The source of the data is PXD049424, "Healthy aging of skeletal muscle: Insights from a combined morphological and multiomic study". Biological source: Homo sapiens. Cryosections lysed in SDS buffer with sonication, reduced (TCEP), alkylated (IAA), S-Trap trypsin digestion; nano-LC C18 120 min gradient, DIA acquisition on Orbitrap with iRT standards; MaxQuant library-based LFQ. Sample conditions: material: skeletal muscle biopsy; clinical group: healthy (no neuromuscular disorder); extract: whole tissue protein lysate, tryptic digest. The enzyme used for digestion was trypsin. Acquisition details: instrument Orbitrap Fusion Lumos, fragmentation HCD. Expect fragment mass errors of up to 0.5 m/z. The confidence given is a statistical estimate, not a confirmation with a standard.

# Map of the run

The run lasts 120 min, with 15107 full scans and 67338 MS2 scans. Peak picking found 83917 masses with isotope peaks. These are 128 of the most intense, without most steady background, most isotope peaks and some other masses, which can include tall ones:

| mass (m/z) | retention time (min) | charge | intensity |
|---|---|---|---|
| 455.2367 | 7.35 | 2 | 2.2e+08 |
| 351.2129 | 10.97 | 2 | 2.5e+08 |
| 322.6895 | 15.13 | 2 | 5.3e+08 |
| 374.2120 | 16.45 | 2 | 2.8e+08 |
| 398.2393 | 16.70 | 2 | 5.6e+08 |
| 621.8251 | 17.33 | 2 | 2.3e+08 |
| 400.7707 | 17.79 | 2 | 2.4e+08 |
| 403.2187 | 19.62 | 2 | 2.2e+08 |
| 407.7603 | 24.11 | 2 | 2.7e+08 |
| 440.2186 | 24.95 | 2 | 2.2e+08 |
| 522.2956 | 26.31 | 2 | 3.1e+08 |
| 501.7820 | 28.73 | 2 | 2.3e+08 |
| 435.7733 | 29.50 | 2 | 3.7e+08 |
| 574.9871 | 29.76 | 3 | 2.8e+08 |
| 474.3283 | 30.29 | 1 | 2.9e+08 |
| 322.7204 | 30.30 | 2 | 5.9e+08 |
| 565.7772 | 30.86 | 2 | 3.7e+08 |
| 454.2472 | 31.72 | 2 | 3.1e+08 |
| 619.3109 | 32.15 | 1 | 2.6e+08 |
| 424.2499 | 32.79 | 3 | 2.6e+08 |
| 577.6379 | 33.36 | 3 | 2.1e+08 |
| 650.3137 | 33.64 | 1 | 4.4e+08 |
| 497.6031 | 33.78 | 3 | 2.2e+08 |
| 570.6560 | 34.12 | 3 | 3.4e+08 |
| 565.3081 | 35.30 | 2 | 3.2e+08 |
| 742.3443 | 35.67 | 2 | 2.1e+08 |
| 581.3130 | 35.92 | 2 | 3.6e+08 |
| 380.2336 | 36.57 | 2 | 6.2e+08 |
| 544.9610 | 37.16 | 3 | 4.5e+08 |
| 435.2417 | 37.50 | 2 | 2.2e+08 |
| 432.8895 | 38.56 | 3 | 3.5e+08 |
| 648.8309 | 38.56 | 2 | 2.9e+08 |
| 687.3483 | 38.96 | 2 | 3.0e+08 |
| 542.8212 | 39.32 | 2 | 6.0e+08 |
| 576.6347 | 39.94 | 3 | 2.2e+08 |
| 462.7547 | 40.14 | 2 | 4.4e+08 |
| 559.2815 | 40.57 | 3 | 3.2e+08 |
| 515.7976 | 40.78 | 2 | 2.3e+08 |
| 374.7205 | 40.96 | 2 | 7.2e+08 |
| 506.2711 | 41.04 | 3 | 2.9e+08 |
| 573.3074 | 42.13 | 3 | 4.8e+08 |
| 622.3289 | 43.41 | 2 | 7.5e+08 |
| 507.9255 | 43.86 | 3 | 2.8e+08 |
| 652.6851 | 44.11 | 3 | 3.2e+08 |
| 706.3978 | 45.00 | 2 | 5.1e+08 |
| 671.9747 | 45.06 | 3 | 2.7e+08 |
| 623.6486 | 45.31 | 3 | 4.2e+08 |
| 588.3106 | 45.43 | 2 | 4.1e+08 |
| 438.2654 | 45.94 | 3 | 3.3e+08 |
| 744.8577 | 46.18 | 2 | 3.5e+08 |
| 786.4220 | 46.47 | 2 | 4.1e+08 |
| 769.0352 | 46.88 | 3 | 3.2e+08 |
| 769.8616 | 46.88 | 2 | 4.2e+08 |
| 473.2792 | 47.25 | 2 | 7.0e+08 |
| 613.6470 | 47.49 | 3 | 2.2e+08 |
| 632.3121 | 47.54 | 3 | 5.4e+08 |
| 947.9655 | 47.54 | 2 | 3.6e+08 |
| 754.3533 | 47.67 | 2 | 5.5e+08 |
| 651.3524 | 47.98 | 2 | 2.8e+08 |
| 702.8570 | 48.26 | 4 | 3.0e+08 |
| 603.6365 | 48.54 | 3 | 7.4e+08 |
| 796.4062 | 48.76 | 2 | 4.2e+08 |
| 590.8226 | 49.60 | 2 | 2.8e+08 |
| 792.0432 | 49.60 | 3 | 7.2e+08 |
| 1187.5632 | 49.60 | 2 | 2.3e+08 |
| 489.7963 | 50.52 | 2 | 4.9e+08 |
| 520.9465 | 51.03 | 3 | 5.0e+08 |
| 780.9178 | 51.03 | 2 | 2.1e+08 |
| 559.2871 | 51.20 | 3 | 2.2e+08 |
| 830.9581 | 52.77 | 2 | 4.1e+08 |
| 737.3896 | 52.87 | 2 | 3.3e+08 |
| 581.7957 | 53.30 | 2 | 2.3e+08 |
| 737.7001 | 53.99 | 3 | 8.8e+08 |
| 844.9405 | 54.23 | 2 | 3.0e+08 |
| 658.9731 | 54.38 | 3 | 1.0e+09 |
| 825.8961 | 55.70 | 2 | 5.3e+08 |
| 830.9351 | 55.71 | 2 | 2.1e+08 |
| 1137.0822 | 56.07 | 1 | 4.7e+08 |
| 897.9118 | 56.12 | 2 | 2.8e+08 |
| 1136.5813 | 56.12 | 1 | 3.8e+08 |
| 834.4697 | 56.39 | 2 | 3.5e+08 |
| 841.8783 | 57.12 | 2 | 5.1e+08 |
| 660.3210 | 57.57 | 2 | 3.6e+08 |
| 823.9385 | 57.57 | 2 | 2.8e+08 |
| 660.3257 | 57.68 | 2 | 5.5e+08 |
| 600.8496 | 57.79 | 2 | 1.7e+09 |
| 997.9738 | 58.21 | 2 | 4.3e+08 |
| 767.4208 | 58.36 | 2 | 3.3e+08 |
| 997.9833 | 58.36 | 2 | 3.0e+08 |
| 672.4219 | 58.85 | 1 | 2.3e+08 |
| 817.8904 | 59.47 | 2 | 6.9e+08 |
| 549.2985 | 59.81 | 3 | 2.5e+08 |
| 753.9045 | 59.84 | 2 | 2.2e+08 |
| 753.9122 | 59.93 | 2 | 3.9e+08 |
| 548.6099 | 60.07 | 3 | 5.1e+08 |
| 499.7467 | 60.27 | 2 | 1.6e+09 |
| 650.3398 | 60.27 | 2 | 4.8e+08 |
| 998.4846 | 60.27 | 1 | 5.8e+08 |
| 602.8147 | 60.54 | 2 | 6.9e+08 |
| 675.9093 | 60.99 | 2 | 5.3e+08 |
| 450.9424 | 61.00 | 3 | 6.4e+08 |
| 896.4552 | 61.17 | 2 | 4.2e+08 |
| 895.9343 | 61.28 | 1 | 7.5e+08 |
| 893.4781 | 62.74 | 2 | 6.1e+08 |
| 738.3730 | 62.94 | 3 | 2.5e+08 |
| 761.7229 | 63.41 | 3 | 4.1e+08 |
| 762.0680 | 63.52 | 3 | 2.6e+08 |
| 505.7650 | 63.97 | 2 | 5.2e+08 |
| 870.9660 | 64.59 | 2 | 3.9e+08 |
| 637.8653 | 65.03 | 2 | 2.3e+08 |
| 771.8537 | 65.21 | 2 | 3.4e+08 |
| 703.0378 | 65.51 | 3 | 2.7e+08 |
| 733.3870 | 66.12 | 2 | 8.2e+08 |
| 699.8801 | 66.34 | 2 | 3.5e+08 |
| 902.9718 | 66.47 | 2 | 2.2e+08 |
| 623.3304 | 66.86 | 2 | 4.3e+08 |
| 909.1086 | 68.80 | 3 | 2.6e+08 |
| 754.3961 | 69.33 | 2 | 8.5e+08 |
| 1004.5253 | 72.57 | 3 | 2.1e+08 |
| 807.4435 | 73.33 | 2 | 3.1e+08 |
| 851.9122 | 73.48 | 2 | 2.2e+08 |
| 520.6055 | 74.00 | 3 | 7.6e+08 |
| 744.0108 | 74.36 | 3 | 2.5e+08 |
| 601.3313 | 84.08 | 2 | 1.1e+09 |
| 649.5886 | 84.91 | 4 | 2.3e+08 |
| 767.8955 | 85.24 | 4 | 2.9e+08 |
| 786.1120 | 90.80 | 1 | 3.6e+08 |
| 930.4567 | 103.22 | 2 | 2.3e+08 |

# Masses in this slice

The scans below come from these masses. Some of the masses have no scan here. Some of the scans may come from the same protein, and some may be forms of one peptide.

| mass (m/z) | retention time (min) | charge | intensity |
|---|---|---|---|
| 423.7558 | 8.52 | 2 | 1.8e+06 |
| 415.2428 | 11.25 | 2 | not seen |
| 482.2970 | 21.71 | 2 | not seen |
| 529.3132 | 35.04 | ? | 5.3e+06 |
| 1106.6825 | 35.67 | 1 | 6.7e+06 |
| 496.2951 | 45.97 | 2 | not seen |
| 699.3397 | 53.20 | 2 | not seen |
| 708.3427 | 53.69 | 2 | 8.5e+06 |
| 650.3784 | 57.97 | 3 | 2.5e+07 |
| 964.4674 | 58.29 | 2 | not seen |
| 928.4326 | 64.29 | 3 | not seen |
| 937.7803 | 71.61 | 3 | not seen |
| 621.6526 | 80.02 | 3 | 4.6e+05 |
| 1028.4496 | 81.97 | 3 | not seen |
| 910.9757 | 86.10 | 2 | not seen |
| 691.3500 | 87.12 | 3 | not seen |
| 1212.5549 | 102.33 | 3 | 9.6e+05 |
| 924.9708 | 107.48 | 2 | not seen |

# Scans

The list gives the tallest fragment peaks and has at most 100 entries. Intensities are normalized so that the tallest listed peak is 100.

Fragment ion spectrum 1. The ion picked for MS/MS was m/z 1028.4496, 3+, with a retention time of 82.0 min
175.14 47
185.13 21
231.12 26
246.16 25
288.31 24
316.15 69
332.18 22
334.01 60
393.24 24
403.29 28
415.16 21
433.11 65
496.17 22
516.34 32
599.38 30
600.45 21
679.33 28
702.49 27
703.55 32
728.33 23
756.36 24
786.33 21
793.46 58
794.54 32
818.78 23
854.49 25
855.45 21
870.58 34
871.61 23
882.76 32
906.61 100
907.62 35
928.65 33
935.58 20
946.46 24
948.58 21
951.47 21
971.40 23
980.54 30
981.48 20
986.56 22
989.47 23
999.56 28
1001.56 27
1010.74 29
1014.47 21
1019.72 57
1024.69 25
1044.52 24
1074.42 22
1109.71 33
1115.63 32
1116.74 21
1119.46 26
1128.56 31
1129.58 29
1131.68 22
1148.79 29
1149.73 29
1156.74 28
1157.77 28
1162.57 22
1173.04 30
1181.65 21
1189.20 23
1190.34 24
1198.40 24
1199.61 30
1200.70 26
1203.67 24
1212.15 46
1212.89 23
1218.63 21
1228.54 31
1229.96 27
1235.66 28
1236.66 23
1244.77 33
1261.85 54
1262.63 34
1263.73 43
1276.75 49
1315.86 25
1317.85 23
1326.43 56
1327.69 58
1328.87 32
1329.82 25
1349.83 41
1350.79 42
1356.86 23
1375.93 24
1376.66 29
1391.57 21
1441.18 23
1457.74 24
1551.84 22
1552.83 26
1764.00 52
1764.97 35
Peak assignments:
- y1, 175.14
- b2-H2O, 185.13
- b3-H2O, 316.15
- b3, 334.01
- y3, 403.29
- b4-H2O, 415.16
- b4, 433.11
- y4, 516.34
- y5, 679.33
- y6, 793.46
- y6 13C, 794.54
- y16++, 882.76
- y7, 906.61
- y7 13C, 907.62
- y8-H2O, 1001.56
- y8, 1019.72
- y9-NH3, 1131.68
- y9, 1148.79
- y10-NH3, 1218.63
- y10, 1235.66
- y10 13C, 1236.66
- y20++, 1276.75
- y21++, 1326.43
- y12, 1349.83
- y12 13C, 1350.79
- y22++, 1375.93
- y23++, 1441.18
- y14, 1551.84
- y14 13C, 1552.83
- y16, 1764.00
- y16 13C, 1764.97
Top candidate: DSMVVC[Glutathione]WGHPDSDGGSEIINYIVER
Conf.: 80%
Close rivals: another sequence or form - 20%
Source protein: Titin (TTN, Q8WZ42), if the peptide is right

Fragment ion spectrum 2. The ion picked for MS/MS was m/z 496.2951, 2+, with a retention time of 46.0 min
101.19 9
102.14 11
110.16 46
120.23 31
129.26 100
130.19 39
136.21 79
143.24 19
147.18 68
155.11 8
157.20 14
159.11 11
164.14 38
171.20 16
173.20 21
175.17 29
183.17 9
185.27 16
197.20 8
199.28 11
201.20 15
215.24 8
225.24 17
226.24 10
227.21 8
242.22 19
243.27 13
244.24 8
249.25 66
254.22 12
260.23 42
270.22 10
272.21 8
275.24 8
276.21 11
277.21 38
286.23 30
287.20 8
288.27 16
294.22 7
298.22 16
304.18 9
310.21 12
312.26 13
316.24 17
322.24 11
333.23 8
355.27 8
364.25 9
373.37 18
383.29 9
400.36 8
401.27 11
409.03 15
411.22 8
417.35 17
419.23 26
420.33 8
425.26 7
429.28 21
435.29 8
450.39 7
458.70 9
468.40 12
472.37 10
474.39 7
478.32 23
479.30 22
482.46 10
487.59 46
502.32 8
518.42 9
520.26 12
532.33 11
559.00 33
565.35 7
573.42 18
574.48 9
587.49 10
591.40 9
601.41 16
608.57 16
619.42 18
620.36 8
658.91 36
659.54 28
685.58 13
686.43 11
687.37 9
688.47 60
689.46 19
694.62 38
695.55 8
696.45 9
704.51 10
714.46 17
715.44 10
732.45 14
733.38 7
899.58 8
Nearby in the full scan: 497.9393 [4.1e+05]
Peak assignments:
- immonium F, 120.23
- y1-H2O, 129.26
- y1, 147.18
- y2-H2O, 242.22
- y2, 260.23
- a2, 276.21
- b2-H2O, 286.23
- b2, 304.18
- y3-H2O, 355.27
- y3, 373.37
- b3-H2O, 401.27
- y7++, 409.03
- b3, 419.23
- b3 13C, 420.33
- y4, 472.37
- precursor-H2O++, 487.59
- b4-H2O, 502.32
- b4, 520.26
- y5, 573.42
- y5 13C, 574.48
- b5-H2O, 601.41
- b5, 619.42
- b5 13C, 620.36
- y6, 688.47
- y6 13C, 689.46
- b6-H2O, 714.46
- b6, 732.45
- b6 13C, 733.38
Top candidate: [Formyl]-FKDTVILK
Conf.: 85%
Close rivals: another sequence or form - 15%
Source protein: Titin (TTN, Q8WZ42)

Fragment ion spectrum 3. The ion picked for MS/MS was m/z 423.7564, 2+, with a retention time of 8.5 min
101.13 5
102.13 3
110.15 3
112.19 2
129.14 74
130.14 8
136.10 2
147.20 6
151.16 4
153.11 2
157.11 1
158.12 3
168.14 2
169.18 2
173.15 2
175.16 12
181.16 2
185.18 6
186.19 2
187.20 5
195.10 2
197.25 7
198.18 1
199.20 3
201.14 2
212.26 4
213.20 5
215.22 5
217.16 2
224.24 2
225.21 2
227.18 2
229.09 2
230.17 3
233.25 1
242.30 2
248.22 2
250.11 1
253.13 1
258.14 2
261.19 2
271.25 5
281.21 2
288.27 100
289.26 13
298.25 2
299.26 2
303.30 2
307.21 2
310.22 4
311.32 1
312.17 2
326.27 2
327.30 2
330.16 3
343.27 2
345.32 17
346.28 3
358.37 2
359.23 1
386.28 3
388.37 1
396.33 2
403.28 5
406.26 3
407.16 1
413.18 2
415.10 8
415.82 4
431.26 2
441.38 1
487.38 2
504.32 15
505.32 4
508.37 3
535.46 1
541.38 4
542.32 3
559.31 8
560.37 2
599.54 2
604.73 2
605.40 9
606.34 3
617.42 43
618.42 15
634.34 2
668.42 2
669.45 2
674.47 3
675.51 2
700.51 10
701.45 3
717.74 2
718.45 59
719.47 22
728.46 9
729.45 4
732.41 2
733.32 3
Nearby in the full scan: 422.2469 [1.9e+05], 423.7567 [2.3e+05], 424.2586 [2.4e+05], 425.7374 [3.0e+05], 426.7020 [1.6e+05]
Peak assignments:
- a1, 101.13
- y1-NH3, 158.12
- y1, 175.16
- b2-H2O, 212.26
- b2-NH3, 213.20
- b2, 230.17
- y2-NH3, 271.25
- y2, 288.27
- b3, 343.27
- y3-NH3, 386.28
- y3, 403.28
- precursor-H2O++, 415.10
- y4, 504.32
- y4 13C, 505.32
- b5-H2O, 541.38
- b5, 559.31
- b5 13C, 560.37
- y5, 617.42
- y5 13C, 618.42
- y6-H2O, 700.51
- y6, 718.45
- y6 13C, 719.47
Top candidate: KTLTDLR
Conf.: 99%
Close rivals: none close
Source protein: Titin (TTN, Q8WZ42) (or a close relative)

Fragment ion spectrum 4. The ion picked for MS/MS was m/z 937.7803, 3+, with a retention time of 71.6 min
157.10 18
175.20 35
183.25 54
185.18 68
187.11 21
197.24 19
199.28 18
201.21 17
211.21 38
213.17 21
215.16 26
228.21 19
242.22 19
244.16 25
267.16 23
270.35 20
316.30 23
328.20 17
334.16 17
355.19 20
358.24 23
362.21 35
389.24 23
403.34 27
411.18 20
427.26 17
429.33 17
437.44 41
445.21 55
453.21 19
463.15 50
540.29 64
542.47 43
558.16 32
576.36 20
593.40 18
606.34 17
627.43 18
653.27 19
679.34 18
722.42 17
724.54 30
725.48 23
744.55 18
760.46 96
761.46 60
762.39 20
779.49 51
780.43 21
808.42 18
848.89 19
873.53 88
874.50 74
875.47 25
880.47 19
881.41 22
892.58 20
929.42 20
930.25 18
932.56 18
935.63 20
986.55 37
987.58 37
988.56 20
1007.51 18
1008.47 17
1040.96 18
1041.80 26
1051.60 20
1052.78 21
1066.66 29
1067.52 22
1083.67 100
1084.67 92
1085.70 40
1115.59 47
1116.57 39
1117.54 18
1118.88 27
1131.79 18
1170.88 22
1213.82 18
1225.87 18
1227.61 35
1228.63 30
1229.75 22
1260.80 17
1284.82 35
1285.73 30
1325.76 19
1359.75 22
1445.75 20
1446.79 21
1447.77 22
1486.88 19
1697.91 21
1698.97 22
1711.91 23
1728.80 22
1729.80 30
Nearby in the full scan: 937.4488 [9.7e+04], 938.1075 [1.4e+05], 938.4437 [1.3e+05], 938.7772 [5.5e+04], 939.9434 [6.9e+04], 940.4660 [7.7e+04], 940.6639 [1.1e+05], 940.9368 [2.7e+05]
Peak assignments:
- y1-H2O, 157.10
- y1, 175.20
- b2-H2O, 213.17
- a3, 334.16
- b3, 362.21
- y3, 403.34
- y7++, 437.44
- b4-H2O, 445.21
- b4, 463.15
- y4, 540.29
- y9++, 542.47
- b9++ or b5-H2O, 558.16
- b5, 576.36
- y6, 760.46
- y6 13C, 761.46
- y16++, 848.89
- y7, 873.53
- y8 or b8, 986.55
- y9, 1083.67
- b9, 1115.59
- b9 13C, 1116.57
- y20++, 1118.88
- y10, 1170.88
- y22++, 1225.87
- y11, 1227.61
- y11 13C, 1228.63
- y12, 1284.82
- y12 13C, 1285.73
- b11 or y24-H2O++, 1325.76
- y14, 1486.88
- b16, 1728.80
Top candidate: [Formyl]-DSMTISWHEPLSDGGSPILGYHVER
Conf.: 80%
Close rivals: another sequence or form - 20%
Source protein: Titin (TTN, Q8WZ42), if the peptide is right

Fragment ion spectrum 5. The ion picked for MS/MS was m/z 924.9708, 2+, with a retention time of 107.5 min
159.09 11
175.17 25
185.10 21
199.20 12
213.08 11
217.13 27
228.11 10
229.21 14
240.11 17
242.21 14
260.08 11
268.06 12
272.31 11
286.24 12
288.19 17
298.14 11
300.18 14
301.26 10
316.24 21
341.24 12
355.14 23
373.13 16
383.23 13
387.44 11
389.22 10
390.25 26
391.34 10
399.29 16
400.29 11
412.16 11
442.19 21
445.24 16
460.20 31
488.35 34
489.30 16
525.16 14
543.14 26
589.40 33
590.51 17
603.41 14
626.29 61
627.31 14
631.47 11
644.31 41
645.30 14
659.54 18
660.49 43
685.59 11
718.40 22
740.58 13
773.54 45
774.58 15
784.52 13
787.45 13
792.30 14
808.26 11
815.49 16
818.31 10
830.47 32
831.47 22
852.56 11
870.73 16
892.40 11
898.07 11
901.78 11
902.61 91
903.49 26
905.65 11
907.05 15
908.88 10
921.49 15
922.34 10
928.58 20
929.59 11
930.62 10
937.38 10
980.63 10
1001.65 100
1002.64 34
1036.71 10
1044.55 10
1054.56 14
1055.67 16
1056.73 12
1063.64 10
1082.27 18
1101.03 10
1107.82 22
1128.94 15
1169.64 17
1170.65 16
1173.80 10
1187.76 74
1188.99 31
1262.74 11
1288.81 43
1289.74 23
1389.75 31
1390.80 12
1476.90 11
Peak assignments:
- immonium W, 159.09
- y1, 175.17
- b2-H2O, 240.11
- y2, 288.19
- b3-H2O, 355.14
- b3, 373.13
- y3, 387.44
- b4-H2O, 442.19
- b4, 460.20
- y4, 488.35
- y5, 589.40
- y5 13C, 590.51
- b6-H2O, 644.31
- y6, 660.49
- y7, 773.54
- y7 13C, 774.58
- b7-H2O, 830.47
- b7-H2O 13C, 831.47
- y8, 902.61
- y8 13C, 903.49
- y9, 1001.65
- y9 13C, 1002.64
- y10, 1187.76
- y11, 1288.81
- y11 13C, 1289.74
- y12, 1389.75
- y12 13C, 1390.80
- y13, 1476.90
Top candidate: [Formyl]-QTDSTTWVELATTVIR
Conf.: 90%
Close rivals: none close
Source protein: Titin (TTN, Q8WZ42)

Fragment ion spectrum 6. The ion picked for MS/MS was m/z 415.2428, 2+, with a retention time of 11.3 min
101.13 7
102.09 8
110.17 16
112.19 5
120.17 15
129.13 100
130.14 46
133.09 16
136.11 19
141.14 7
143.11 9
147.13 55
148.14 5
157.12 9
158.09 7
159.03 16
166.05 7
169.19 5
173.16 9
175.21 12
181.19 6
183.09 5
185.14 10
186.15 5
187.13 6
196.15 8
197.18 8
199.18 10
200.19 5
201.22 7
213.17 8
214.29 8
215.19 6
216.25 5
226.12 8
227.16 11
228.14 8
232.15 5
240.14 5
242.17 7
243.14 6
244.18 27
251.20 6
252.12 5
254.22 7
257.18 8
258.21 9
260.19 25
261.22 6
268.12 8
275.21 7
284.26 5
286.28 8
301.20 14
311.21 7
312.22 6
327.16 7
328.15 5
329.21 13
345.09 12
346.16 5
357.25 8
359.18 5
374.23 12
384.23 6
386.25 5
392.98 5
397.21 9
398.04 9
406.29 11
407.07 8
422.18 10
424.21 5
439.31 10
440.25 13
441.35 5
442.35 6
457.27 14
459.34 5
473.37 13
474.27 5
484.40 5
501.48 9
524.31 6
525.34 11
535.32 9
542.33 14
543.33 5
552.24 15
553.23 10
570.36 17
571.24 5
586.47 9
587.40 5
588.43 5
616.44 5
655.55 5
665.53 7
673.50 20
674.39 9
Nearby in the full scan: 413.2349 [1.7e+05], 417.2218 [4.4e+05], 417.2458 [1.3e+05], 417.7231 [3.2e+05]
Peak assignments:
- a1, 129.13
- y1, 147.13
- b1, 157.12
- b2-H2O, 196.15
- b2-NH3, 197.18
- y2, 260.19
- a3, 301.20
- b3-H2O, 311.21
- b3, 329.21
- precursor-H2O++, 406.29
- b4-H2O, 439.31
- b4-NH3, 440.25
- b4-NH3 13C, 441.35
- b4, 457.27
- y4-NH3, 484.40
- y4, 501.48
- b5, 570.36
- b5 13C, 571.24
- y5, 616.44
- y6, 673.50
- y6 13C, 674.39
Top candidate: [Formyl]-KGDQILK
Conf.: 90%
Close rivals: none close
Source protein: Titin (TTN, Q8WZ42)

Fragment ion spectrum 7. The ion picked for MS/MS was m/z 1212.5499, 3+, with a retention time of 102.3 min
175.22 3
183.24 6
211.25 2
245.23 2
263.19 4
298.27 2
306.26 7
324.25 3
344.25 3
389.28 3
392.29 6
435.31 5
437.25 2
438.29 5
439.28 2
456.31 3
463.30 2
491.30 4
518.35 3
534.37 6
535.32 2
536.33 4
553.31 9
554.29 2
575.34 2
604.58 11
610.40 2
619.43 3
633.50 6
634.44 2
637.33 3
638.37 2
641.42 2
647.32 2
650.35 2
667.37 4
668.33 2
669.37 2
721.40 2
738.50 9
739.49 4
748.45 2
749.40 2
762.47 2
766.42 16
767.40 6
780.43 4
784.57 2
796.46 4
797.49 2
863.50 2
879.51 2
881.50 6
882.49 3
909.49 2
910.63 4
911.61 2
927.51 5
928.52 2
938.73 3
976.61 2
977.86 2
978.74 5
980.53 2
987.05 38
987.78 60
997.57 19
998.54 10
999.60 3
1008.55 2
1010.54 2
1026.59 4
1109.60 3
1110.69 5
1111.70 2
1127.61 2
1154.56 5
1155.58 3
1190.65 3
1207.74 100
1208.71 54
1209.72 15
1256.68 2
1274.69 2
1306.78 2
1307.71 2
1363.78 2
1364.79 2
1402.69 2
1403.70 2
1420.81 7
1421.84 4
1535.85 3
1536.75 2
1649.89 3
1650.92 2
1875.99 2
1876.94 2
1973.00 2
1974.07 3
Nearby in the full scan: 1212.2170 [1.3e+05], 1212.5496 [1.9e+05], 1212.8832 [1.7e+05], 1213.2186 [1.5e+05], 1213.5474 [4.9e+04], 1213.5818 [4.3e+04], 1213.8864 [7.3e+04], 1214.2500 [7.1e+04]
Peak assignments:
- y1, 175.22
- b2, 263.19
- y2, 306.26
- b3, 392.29
- y3, 435.31
- b4, 491.30
- y4, 534.37
- y4 13C, 535.32
- y10++, 604.58
- y5, 633.50
- y5 13C, 634.44
- b6-H2O, 647.32
- b7-H2O, 762.47
- b7, 780.43
- y6, 796.46
- y6 13C, 797.49
- b8-H2O, 909.49
- y7, 910.63
- y7 13C, 911.61
- b8, 927.51
- b8 13C, 928.52
- y17++, 938.73
- y18++, 987.05
- y8, 997.57
- y8 13C, 998.54
- b9-H2O, 1008.55
- b9, 1026.59
- b10-H2O, 1109.60
- y9, 1110.69
- y9 13C, 1111.70
- b10, 1127.61
- y10-NH3, 1190.65
- y10, 1207.74
- y10 13C, 1208.71
- b11, 1274.69
- y11, 1306.78
- y11 13C, 1307.71
- y12, 1363.78
- y12 13C, 1364.79
- y13, 1420.81
- y13 13C, 1421.84
- y14, 1535.85
- y14 13C, 1536.75
- y15, 1649.89
- y15 13C, 1650.92
- y17, 1875.99
- y17 13C, 1876.94
- y18, 1973.00
- y18 13C, 1974.07
Top candidate: FDEVSSDFVTFSWDPPENDGGVPISNYVVEMR at M+1
Conf.: 85%
Close rivals: another sequence or form - 15%
Source protein: Titin (TTN, Q8WZ42)

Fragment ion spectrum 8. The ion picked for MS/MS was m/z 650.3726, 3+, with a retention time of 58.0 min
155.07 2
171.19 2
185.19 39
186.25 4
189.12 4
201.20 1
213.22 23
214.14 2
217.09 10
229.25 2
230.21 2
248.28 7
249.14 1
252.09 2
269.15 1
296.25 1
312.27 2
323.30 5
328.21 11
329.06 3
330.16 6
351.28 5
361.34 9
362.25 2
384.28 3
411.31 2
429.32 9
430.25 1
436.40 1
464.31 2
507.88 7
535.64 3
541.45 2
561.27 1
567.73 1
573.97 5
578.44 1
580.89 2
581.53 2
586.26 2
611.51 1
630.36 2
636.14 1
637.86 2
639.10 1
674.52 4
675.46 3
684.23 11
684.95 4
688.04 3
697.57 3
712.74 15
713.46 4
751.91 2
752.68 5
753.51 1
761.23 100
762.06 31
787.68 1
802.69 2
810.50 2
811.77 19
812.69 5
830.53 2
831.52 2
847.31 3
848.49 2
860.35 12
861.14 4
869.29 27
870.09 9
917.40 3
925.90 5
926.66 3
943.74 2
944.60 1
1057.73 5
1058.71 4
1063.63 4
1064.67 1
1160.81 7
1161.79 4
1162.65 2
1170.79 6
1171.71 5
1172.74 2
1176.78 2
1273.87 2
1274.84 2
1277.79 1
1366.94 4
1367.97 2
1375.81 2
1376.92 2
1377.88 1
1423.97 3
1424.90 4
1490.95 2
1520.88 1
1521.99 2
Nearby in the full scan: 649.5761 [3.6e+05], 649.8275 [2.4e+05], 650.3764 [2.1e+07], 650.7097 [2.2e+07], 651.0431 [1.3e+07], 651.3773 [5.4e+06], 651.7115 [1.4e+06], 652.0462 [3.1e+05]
Peak assignments:
- a2, 185.19
- b2, 213.22
- y2-H2O, 230.21
- y2, 248.28
- b3, 328.21
- y3, 361.34
- y3 13C, 362.25
- b4, 429.32
- b4 13C, 430.25
- y6, 674.52
- y12++, 684.23
- y13++, 712.74
- y14++, 761.23
- y15++, 811.77
- y7, 830.53
- y7 13C, 831.52
- y16-H2O++, 860.35
- y16++, 869.29
- y8, 943.74
- y8 13C, 944.60
- y9, 1057.73
- y9 13C, 1058.71
- y10, 1170.79
- y10 13C, 1171.71
- y12, 1366.94
- y12 13C, 1367.97
- y13, 1423.97
Top candidate: VLDTPGPVLNLRPTDITK
Conf.: 99%
Close rivals: none close
Source protein: Titin (TTN, Q8WZ42)

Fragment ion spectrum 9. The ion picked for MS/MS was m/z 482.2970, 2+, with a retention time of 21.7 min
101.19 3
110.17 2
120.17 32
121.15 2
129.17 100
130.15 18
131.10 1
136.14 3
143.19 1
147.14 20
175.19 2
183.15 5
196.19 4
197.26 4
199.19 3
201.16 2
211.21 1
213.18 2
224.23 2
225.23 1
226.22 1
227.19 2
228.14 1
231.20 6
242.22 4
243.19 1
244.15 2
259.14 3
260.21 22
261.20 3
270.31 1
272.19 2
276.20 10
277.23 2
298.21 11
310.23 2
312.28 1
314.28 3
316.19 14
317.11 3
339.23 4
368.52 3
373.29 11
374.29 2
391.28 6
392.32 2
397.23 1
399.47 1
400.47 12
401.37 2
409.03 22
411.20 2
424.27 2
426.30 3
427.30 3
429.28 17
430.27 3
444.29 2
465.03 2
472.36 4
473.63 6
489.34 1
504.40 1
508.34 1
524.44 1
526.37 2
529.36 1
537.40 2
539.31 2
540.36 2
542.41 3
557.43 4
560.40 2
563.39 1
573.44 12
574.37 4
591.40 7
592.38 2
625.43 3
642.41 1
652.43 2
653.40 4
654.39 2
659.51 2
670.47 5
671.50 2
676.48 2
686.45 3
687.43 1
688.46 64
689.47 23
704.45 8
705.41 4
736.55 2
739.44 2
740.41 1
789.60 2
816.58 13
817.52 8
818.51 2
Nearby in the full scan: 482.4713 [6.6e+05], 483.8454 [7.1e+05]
Relative to scan 2, the neutral mass is about 28.00 Da lighter. Shared peaks include that scan's y1, y2, y3, y4, y5, y6 and y7++. Shifted by that mass: scan 2's b2 to 276.20, b3 to 391.28, b5 to 591.40, b6 to 704.45.
Peak assignments:
- y1-H2O, 129.17
- y1, 147.14
- y2-H2O, 242.22
- b2-NH3, 259.14
- y2, 260.21
- b2, 276.20
- y3, 373.29
- b3, 391.28
- b3 13C, 392.32
- y7++, 409.03
- y4, 472.36
- y5, 573.44
- b5, 591.40
- b5 13C, 592.38
- y6-H2O, 670.47
- b6-H2O, 686.45
- y6, 688.46
- y6 13C, 689.47
- b6, 704.45
- b6 13C, 705.41
- y7, 816.58
- b7, 817.52
- b7 13C, 818.51
Top candidate: FKDTVILK
Conf.: 99%
Close rivals: none close
Source protein: Titin (TTN, Q8WZ42)

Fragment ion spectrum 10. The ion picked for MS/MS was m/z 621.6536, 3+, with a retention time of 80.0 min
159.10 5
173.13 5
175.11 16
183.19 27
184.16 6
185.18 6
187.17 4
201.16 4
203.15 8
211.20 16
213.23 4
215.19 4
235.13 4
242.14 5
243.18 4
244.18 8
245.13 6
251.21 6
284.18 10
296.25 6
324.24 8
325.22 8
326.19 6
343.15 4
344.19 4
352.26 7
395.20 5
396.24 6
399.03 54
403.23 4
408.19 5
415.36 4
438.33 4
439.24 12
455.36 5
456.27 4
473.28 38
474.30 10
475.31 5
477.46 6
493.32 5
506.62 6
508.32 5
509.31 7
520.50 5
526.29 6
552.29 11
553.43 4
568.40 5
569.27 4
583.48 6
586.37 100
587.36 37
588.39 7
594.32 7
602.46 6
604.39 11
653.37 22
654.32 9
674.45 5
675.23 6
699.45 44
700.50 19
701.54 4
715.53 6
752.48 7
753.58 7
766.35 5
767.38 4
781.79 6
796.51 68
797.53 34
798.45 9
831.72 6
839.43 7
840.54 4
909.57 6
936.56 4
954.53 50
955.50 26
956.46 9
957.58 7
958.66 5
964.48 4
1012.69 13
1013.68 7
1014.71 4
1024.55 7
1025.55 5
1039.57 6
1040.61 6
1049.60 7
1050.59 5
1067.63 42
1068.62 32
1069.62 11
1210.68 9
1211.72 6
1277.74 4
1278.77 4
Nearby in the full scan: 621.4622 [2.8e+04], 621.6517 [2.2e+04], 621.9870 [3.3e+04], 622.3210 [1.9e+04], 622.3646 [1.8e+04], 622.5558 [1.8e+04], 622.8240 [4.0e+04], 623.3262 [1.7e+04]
Peak assignments:
- immonium W, 159.10
- y1 or a2, 175.11
- b2, 203.15
- y2-H2O, 244.18
- b3-H2O, 284.18
- y8++, 399.03
- b4, 403.23
- y5, 473.28
- y5 13C, 474.30
- y6, 586.37
- y6 13C, 587.36
- b6, 653.37
- b6 13C, 654.32
- y12++, 674.45
- y7, 699.45
- y7 13C, 700.50
- y8, 796.51
- y8 13C, 797.53
- b7, 839.43
- b7 13C, 840.54
- y9, 909.57
- b8, 954.53
- b8 13C, 955.50
- y10, 1024.55
- y10 13C, 1025.55
- b9-H2O, 1049.60
- b9-H2O 13C, 1050.59
- b9, 1067.63
- b9 13C, 1068.62
- y11, 1210.68
- y11 13C, 1211.72
- b11, 1277.74
Top candidate: DSVTLHWDLPLID[Dehydrated]GGSR
Conf.: 55%
Close rivals: DSVTLHWDLPLIDGGS[Dehydrated]R - 30%
Source protein: Titin (TTN, Q8WZ42)

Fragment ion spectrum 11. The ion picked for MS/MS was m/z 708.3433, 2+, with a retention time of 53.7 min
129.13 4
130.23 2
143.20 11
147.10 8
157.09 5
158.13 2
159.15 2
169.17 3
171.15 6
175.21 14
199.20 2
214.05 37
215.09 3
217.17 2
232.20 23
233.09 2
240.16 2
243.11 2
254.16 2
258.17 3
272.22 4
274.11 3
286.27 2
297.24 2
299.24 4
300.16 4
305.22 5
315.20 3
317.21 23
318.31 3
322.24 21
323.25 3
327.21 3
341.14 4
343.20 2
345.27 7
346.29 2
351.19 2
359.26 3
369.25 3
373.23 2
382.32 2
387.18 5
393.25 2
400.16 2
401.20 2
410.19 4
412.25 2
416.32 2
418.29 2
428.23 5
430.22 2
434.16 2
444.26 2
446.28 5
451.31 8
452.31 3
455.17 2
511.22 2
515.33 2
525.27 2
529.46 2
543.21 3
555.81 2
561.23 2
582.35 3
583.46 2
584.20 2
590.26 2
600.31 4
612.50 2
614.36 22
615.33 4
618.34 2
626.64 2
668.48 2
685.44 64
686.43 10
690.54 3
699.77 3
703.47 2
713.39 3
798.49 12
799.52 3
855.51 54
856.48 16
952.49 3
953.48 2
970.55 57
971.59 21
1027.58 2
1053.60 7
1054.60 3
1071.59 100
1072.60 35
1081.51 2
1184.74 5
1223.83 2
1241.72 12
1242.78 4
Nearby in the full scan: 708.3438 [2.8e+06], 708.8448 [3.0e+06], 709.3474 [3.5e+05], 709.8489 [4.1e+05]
Peak assignments:
- a2, 147.10
- y1 or b2, 175.21
- b3-H2O, 214.05
- b3, 232.20
- y2-NH3, 305.22
- a4, 317.21
- y2, 322.24
- b4-H2O, 327.21
- b4, 345.27
- b5, 446.28
- y3, 451.31
- y3 13C, 452.31
- b6, 561.23
- b7-H2O, 600.31
- y4, 614.36
- y4 13C, 615.33
- b7, 618.34
- y5-NH3, 668.48
- y5, 685.44
- y5 13C, 686.43
- a8, 703.47
- b8-H2O, 713.39
- y6, 798.49
- y6 13C, 799.52
- y7, 855.51
- y7 13C, 856.48
- y8-H2O, 952.49
- y8, 970.55
- y8 13C, 971.59
- y9-H2O, 1053.60
- y9, 1071.59
- y9 13C, 1072.60
- y10, 1184.74
- y11, 1241.72
- y11 13C, 1242.78
Top candidate: SSGLTDGIAYEFR
Conf.: 99%
Close rivals: none close
Source protein: Titin (TTN, Q8WZ42)

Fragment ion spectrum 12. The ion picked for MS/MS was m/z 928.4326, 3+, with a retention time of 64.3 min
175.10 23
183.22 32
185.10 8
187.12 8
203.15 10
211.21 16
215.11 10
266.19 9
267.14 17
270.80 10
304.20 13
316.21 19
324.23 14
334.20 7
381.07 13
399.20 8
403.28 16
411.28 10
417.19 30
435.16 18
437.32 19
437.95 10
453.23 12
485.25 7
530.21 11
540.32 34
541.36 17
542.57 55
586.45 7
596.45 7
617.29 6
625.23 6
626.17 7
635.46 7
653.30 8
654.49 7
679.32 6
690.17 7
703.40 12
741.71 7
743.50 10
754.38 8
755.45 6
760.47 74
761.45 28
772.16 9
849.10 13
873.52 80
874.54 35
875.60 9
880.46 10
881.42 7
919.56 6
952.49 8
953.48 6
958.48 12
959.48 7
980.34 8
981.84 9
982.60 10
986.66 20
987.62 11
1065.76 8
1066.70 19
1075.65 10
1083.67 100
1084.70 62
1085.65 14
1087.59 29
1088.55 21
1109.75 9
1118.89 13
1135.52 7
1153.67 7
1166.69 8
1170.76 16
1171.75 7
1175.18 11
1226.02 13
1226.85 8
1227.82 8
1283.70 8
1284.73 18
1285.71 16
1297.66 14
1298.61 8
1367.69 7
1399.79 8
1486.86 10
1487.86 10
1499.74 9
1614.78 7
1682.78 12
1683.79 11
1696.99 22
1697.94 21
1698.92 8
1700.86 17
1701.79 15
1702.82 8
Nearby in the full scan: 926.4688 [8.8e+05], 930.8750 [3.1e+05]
Peak assignments:
- y1 or a2, 175.10
- b2-H2O, 185.10
- b2, 203.15
- y4++, 270.80
- y2, 304.20
- b3-H2O, 316.21
- b3, 334.20
- y3, 403.28
- b4-H2O, 417.19
- b4, 435.16
- y7++, 437.32
- b5-H2O, 530.21
- y4, 540.32
- y9++, 542.57
- b6-H2O, 617.29
- b6, 635.46
- y5, 703.40
- y6, 760.47
- y6 13C, 761.45
- y16++, 849.10
- y7, 873.52
- y7 13C, 874.54
- b8, 958.48
- b8 13C, 959.48
- y8, 986.66
- y8 13C, 987.62
- y9, 1083.67
- y9 13C, 1084.70
- b9, 1087.59
- b9 13C, 1088.55
- y20-H2O++, 1109.75
- y20++, 1118.89
- y10-NH3, 1153.67
- y10, 1170.76
- y10 13C, 1171.75
- y21++, 1175.18
- y22++, 1226.02
- y12, 1284.73
- y12 13C, 1285.71
- b11, 1297.66
- b11 13C, 1298.61
- y13, 1399.79
- y14, 1486.86
- y14 13C, 1487.86
- b13, 1499.74
- b16-H2O, 1682.78
- b16-H2O 13C, 1683.79
- y16, 1696.99
- y16 13C, 1697.94
- b16, 1700.86
- b16 13C, 1701.79
Top candidate: DSMTISWHEPLSDGGSPILGYHVER
Conf.: 90%
Close rivals: none close
Source protein: Titin (TTN, Q8WZ42)

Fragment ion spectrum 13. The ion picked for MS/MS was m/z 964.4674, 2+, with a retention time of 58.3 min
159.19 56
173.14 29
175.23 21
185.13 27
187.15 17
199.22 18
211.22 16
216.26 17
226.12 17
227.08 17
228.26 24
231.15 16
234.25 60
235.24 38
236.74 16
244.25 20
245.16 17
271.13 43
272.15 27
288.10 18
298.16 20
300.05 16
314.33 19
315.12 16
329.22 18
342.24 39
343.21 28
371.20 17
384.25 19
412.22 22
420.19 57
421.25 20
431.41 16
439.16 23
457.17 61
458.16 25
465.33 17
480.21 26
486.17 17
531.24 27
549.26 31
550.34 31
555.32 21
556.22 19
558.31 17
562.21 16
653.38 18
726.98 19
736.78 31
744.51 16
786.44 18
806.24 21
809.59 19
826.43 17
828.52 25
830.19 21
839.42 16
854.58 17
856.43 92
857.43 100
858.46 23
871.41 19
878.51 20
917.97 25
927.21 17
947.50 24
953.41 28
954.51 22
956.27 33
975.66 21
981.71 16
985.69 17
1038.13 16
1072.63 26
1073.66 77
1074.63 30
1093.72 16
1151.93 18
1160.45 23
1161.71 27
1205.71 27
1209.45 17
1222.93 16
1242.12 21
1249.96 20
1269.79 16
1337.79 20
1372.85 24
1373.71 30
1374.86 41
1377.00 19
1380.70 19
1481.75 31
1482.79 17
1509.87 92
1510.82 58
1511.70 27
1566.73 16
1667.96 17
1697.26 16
Peak assignments:
- immonium W, 159.19
- y2, 234.25
- b2, 271.13
- b3, 342.24
- y3, 420.19
- y3 13C, 421.25
- b4-H2O, 439.16
- b4, 457.17
- b4 13C, 458.16
- y4-H2O, 531.24
- y4, 549.26
- b5, 556.22
- y13++, 736.78
- b8-NH3, 839.42
- b8, 856.43
- y7, 878.51
- b9, 953.41
- precursor-NH3++, 956.27
- y9, 1072.63
Top candidate: [Formyl]-LEADVSGRPPPTMEWSK
Conf.: 90%
Close rivals: none close
Source protein: Titin (TTN, Q8WZ42)

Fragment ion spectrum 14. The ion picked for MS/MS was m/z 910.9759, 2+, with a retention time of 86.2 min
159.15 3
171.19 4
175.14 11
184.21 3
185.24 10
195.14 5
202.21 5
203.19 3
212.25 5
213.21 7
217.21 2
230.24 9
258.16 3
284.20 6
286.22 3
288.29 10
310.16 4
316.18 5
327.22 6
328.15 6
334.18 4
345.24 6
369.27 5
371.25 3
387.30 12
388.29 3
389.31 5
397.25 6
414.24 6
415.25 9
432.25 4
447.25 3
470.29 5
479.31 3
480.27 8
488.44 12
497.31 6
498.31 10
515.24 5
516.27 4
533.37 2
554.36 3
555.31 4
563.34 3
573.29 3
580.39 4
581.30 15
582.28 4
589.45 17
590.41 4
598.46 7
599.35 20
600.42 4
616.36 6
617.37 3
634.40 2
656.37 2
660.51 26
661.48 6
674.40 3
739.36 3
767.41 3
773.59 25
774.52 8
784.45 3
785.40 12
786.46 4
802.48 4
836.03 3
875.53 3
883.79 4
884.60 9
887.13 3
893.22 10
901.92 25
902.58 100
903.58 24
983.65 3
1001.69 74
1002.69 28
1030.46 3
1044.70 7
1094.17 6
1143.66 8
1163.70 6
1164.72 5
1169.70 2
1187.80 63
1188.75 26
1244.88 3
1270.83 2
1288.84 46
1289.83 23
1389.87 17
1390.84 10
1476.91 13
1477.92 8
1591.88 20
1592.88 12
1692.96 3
Against scan 5, this peptide measures about 27.99 Da lighter. Recurring here: scan 5's y6, y7, y8, y9, y10, y11, y12 and y13. Moved by the same mass: scan 5's b3 to 345.24, b4 to 432.25.
Peak assignments:
- immonium W, 159.15
- y1, 175.14
- a2, 202.21
- b2-H2O, 212.25
- b2-NH3, 213.21
- b2, 230.24
- y2, 288.29
- b3-H2O, 327.22
- b3, 345.24
- y3-H2O, 369.27
- y3, 387.30
- y3 13C, 388.29
- b4-H2O, 414.24
- b4-NH3, 415.25
- b4, 432.25
- y4, 488.44
- b5-H2O, 515.24
- b5, 533.37
- y5, 589.45
- y5 13C, 590.41
- b6-H2O, 616.36
- b6, 634.40
- y6, 660.51
- y6 13C, 661.48
- y7, 773.59
- y7 13C, 774.52
- b7-H2O, 802.48
- y8-H2O, 884.60
- precursor-H2O++, 901.92
- y8, 902.58
- y8 13C, 903.58
- y9-H2O, 983.65
- y9, 1001.69
- y9 13C, 1002.69
- b9-H2O, 1030.46
- b10-H2O, 1143.66
- y10-H2O, 1169.70
- y10, 1187.80
- y10 13C, 1188.75
- y11-H2O, 1270.83
- y11, 1288.84
- y11 13C, 1289.83
- y12, 1389.87
- y12 13C, 1390.84
- y13, 1476.91
- y13 13C, 1477.92
- y14, 1591.88
- y14 13C, 1592.88
- y15, 1692.96
Top candidate: QTDSTTWVELATTVIR
Conf.: 99%
Close rivals: none close
Source protein: Titin (TTN, Q8WZ42)

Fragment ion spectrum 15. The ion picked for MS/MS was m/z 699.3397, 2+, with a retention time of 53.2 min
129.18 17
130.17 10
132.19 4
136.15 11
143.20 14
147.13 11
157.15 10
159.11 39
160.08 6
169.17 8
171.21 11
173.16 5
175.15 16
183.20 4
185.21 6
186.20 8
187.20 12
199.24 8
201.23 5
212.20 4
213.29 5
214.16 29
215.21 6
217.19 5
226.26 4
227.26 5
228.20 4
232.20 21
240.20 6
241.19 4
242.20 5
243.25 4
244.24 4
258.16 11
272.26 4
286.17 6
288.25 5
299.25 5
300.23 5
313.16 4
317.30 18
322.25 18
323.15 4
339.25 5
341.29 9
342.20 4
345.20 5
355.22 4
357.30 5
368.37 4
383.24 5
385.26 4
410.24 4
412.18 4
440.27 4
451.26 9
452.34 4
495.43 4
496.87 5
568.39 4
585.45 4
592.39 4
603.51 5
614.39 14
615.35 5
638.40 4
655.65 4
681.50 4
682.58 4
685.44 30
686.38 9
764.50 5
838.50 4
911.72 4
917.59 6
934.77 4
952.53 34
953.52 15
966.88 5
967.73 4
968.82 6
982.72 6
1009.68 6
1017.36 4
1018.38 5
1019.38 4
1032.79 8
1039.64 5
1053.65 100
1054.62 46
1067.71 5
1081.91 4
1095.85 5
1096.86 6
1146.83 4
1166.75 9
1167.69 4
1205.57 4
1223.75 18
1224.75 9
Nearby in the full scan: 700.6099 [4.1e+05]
Compared with scan 11, the neutral mass is about 18.01 Da lighter. Recurring here: scan 11's b3, b4, y2, y3, y4 and y5. Moved by the same mass: scan 11's y8 to 952.53, y9 to 1053.65, y10 to 1166.75, y11 to 1223.75.
Peak assignments:
- immonium Y, 136.15
- a2, 147.13
- b2-H2O, 157.15
- b2 or y1, 175.15
- b3-H2O, 214.16
- b3, 232.20
- a4, 317.30
- y2, 322.25
- b4, 345.20
- y3, 451.26
- y3 13C, 452.34
- y4, 614.39
- y4 13C, 615.35
- y5, 685.44
- y5 13C, 686.38
- y7-NH3, 838.50
- y8, 952.53
- y8 13C, 953.52
- y9, 1053.65
- y9 13C, 1054.62
- y10, 1166.75
- y10 13C, 1167.69
- y11, 1223.75
- y11 13C, 1224.75
Top candidate: SSGLTD[Dehydrated]GIAYEFR
Conf.: 85%
Close rivals: another sequence or form - 15%
Source protein: Titin (TTN, Q8WZ42)

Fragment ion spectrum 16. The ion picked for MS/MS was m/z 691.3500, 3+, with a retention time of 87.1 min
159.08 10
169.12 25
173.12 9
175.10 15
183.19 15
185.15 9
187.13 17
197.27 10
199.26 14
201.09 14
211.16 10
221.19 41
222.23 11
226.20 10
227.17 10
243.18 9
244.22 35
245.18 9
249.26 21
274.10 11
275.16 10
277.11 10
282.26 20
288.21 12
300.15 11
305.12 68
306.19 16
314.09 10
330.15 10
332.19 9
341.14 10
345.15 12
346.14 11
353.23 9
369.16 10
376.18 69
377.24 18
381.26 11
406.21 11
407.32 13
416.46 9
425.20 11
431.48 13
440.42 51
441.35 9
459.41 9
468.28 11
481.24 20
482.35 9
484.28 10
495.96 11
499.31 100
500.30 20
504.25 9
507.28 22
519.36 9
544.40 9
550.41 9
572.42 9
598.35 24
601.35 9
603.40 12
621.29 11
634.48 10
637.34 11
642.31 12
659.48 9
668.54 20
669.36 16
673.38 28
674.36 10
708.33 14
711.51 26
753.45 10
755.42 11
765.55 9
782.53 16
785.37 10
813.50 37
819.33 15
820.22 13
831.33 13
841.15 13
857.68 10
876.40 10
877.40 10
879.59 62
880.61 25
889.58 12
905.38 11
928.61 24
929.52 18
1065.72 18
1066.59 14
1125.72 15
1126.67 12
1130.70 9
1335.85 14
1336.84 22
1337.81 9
Peak assignments:
- y2-H2O, 226.20
- y2-NH3, 227.17
- y2, 244.22
- b2, 305.12
- y3, 345.15
- b3, 376.18
- b3 13C, 377.24
- y9++, 440.42
- y5, 499.31
- y5 13C, 500.30
- b4, 507.28
- y6, 598.35
- b5, 621.29
- b6, 708.33
- y7, 711.51
- y8-NH3, 765.55
- y8, 782.53
- b8-H2O, 876.40
- y9, 879.59
- y9 13C, 880.61
- y11, 1065.72
- y11 13C, 1066.59
Top candidate: [Formyl]-IYAMNSEGLGEPALVPGTPK
Conf.: 90%
Close rivals: none close
Source protein: Titin (TTN, Q8WZ42)

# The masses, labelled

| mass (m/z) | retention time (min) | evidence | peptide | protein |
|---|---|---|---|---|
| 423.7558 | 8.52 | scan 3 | KTLTDLR | TTN (or a close relative) |
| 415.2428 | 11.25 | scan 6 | [Formyl]-KGDQILK | TTN |
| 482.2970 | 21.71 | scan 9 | FKDTVILK | TTN |
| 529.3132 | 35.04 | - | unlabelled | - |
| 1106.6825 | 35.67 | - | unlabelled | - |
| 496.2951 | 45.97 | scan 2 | [Formyl]-FKDTVILK | TTN |
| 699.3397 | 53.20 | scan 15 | SSGLTD[Dehydrated]GIAYEFR | TTN |
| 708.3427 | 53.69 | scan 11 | SSGLTDGIAYEFR | TTN |
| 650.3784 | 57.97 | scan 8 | VLDTPGPVLNLRPTDITK | TTN |
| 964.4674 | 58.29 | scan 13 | [Formyl]-LEADVSGRPPPTMEWSK | TTN |
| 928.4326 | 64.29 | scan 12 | DSMTISWHEPLSDGGSPILGYHVER | TTN |
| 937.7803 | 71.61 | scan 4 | [Formyl]-DSMTISWHEPLSDGGSPILGYHVER (uncertain) | TTN, if the peptide is right |
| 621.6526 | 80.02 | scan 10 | DSVTLHWDLPLID[Dehydrated]GGSR (site uncertain) | TTN |
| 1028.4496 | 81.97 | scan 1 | DSMVVC[Glutathione]WGHPDSDGGSEIINYIVER (uncertain) | TTN, if the peptide is right |
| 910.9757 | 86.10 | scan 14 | QTDSTTWVELATTVIR | TTN |
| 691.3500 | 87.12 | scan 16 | [Formyl]-IYAMNSEGLGEPALVPGTPK | TTN |
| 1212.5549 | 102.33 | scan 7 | FDEVSSDFVTFSWDPPENDGGVPISNYVVEMR at M+1 | TTN |
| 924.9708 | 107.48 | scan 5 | [Formyl]-QTDSTTWVELATTVIR | TTN |

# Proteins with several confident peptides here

- Scans 2, 3, 5, 6, 7, 8, 9, 10, 11, 12, 13, 14, 15 and 16: 11 peptides of Titin (TTN, Q8WZ42). These scans cover residues 21791-21825, 22028-22034, 22095-22142, 22200-22224, 22247-22259, 22394-22401, 22408-22424, 22634-22640 and 22758-22777 of its 34350 residues. 1 of the peptides could also come from a close relative. Scans 1 and 4 may belong here too.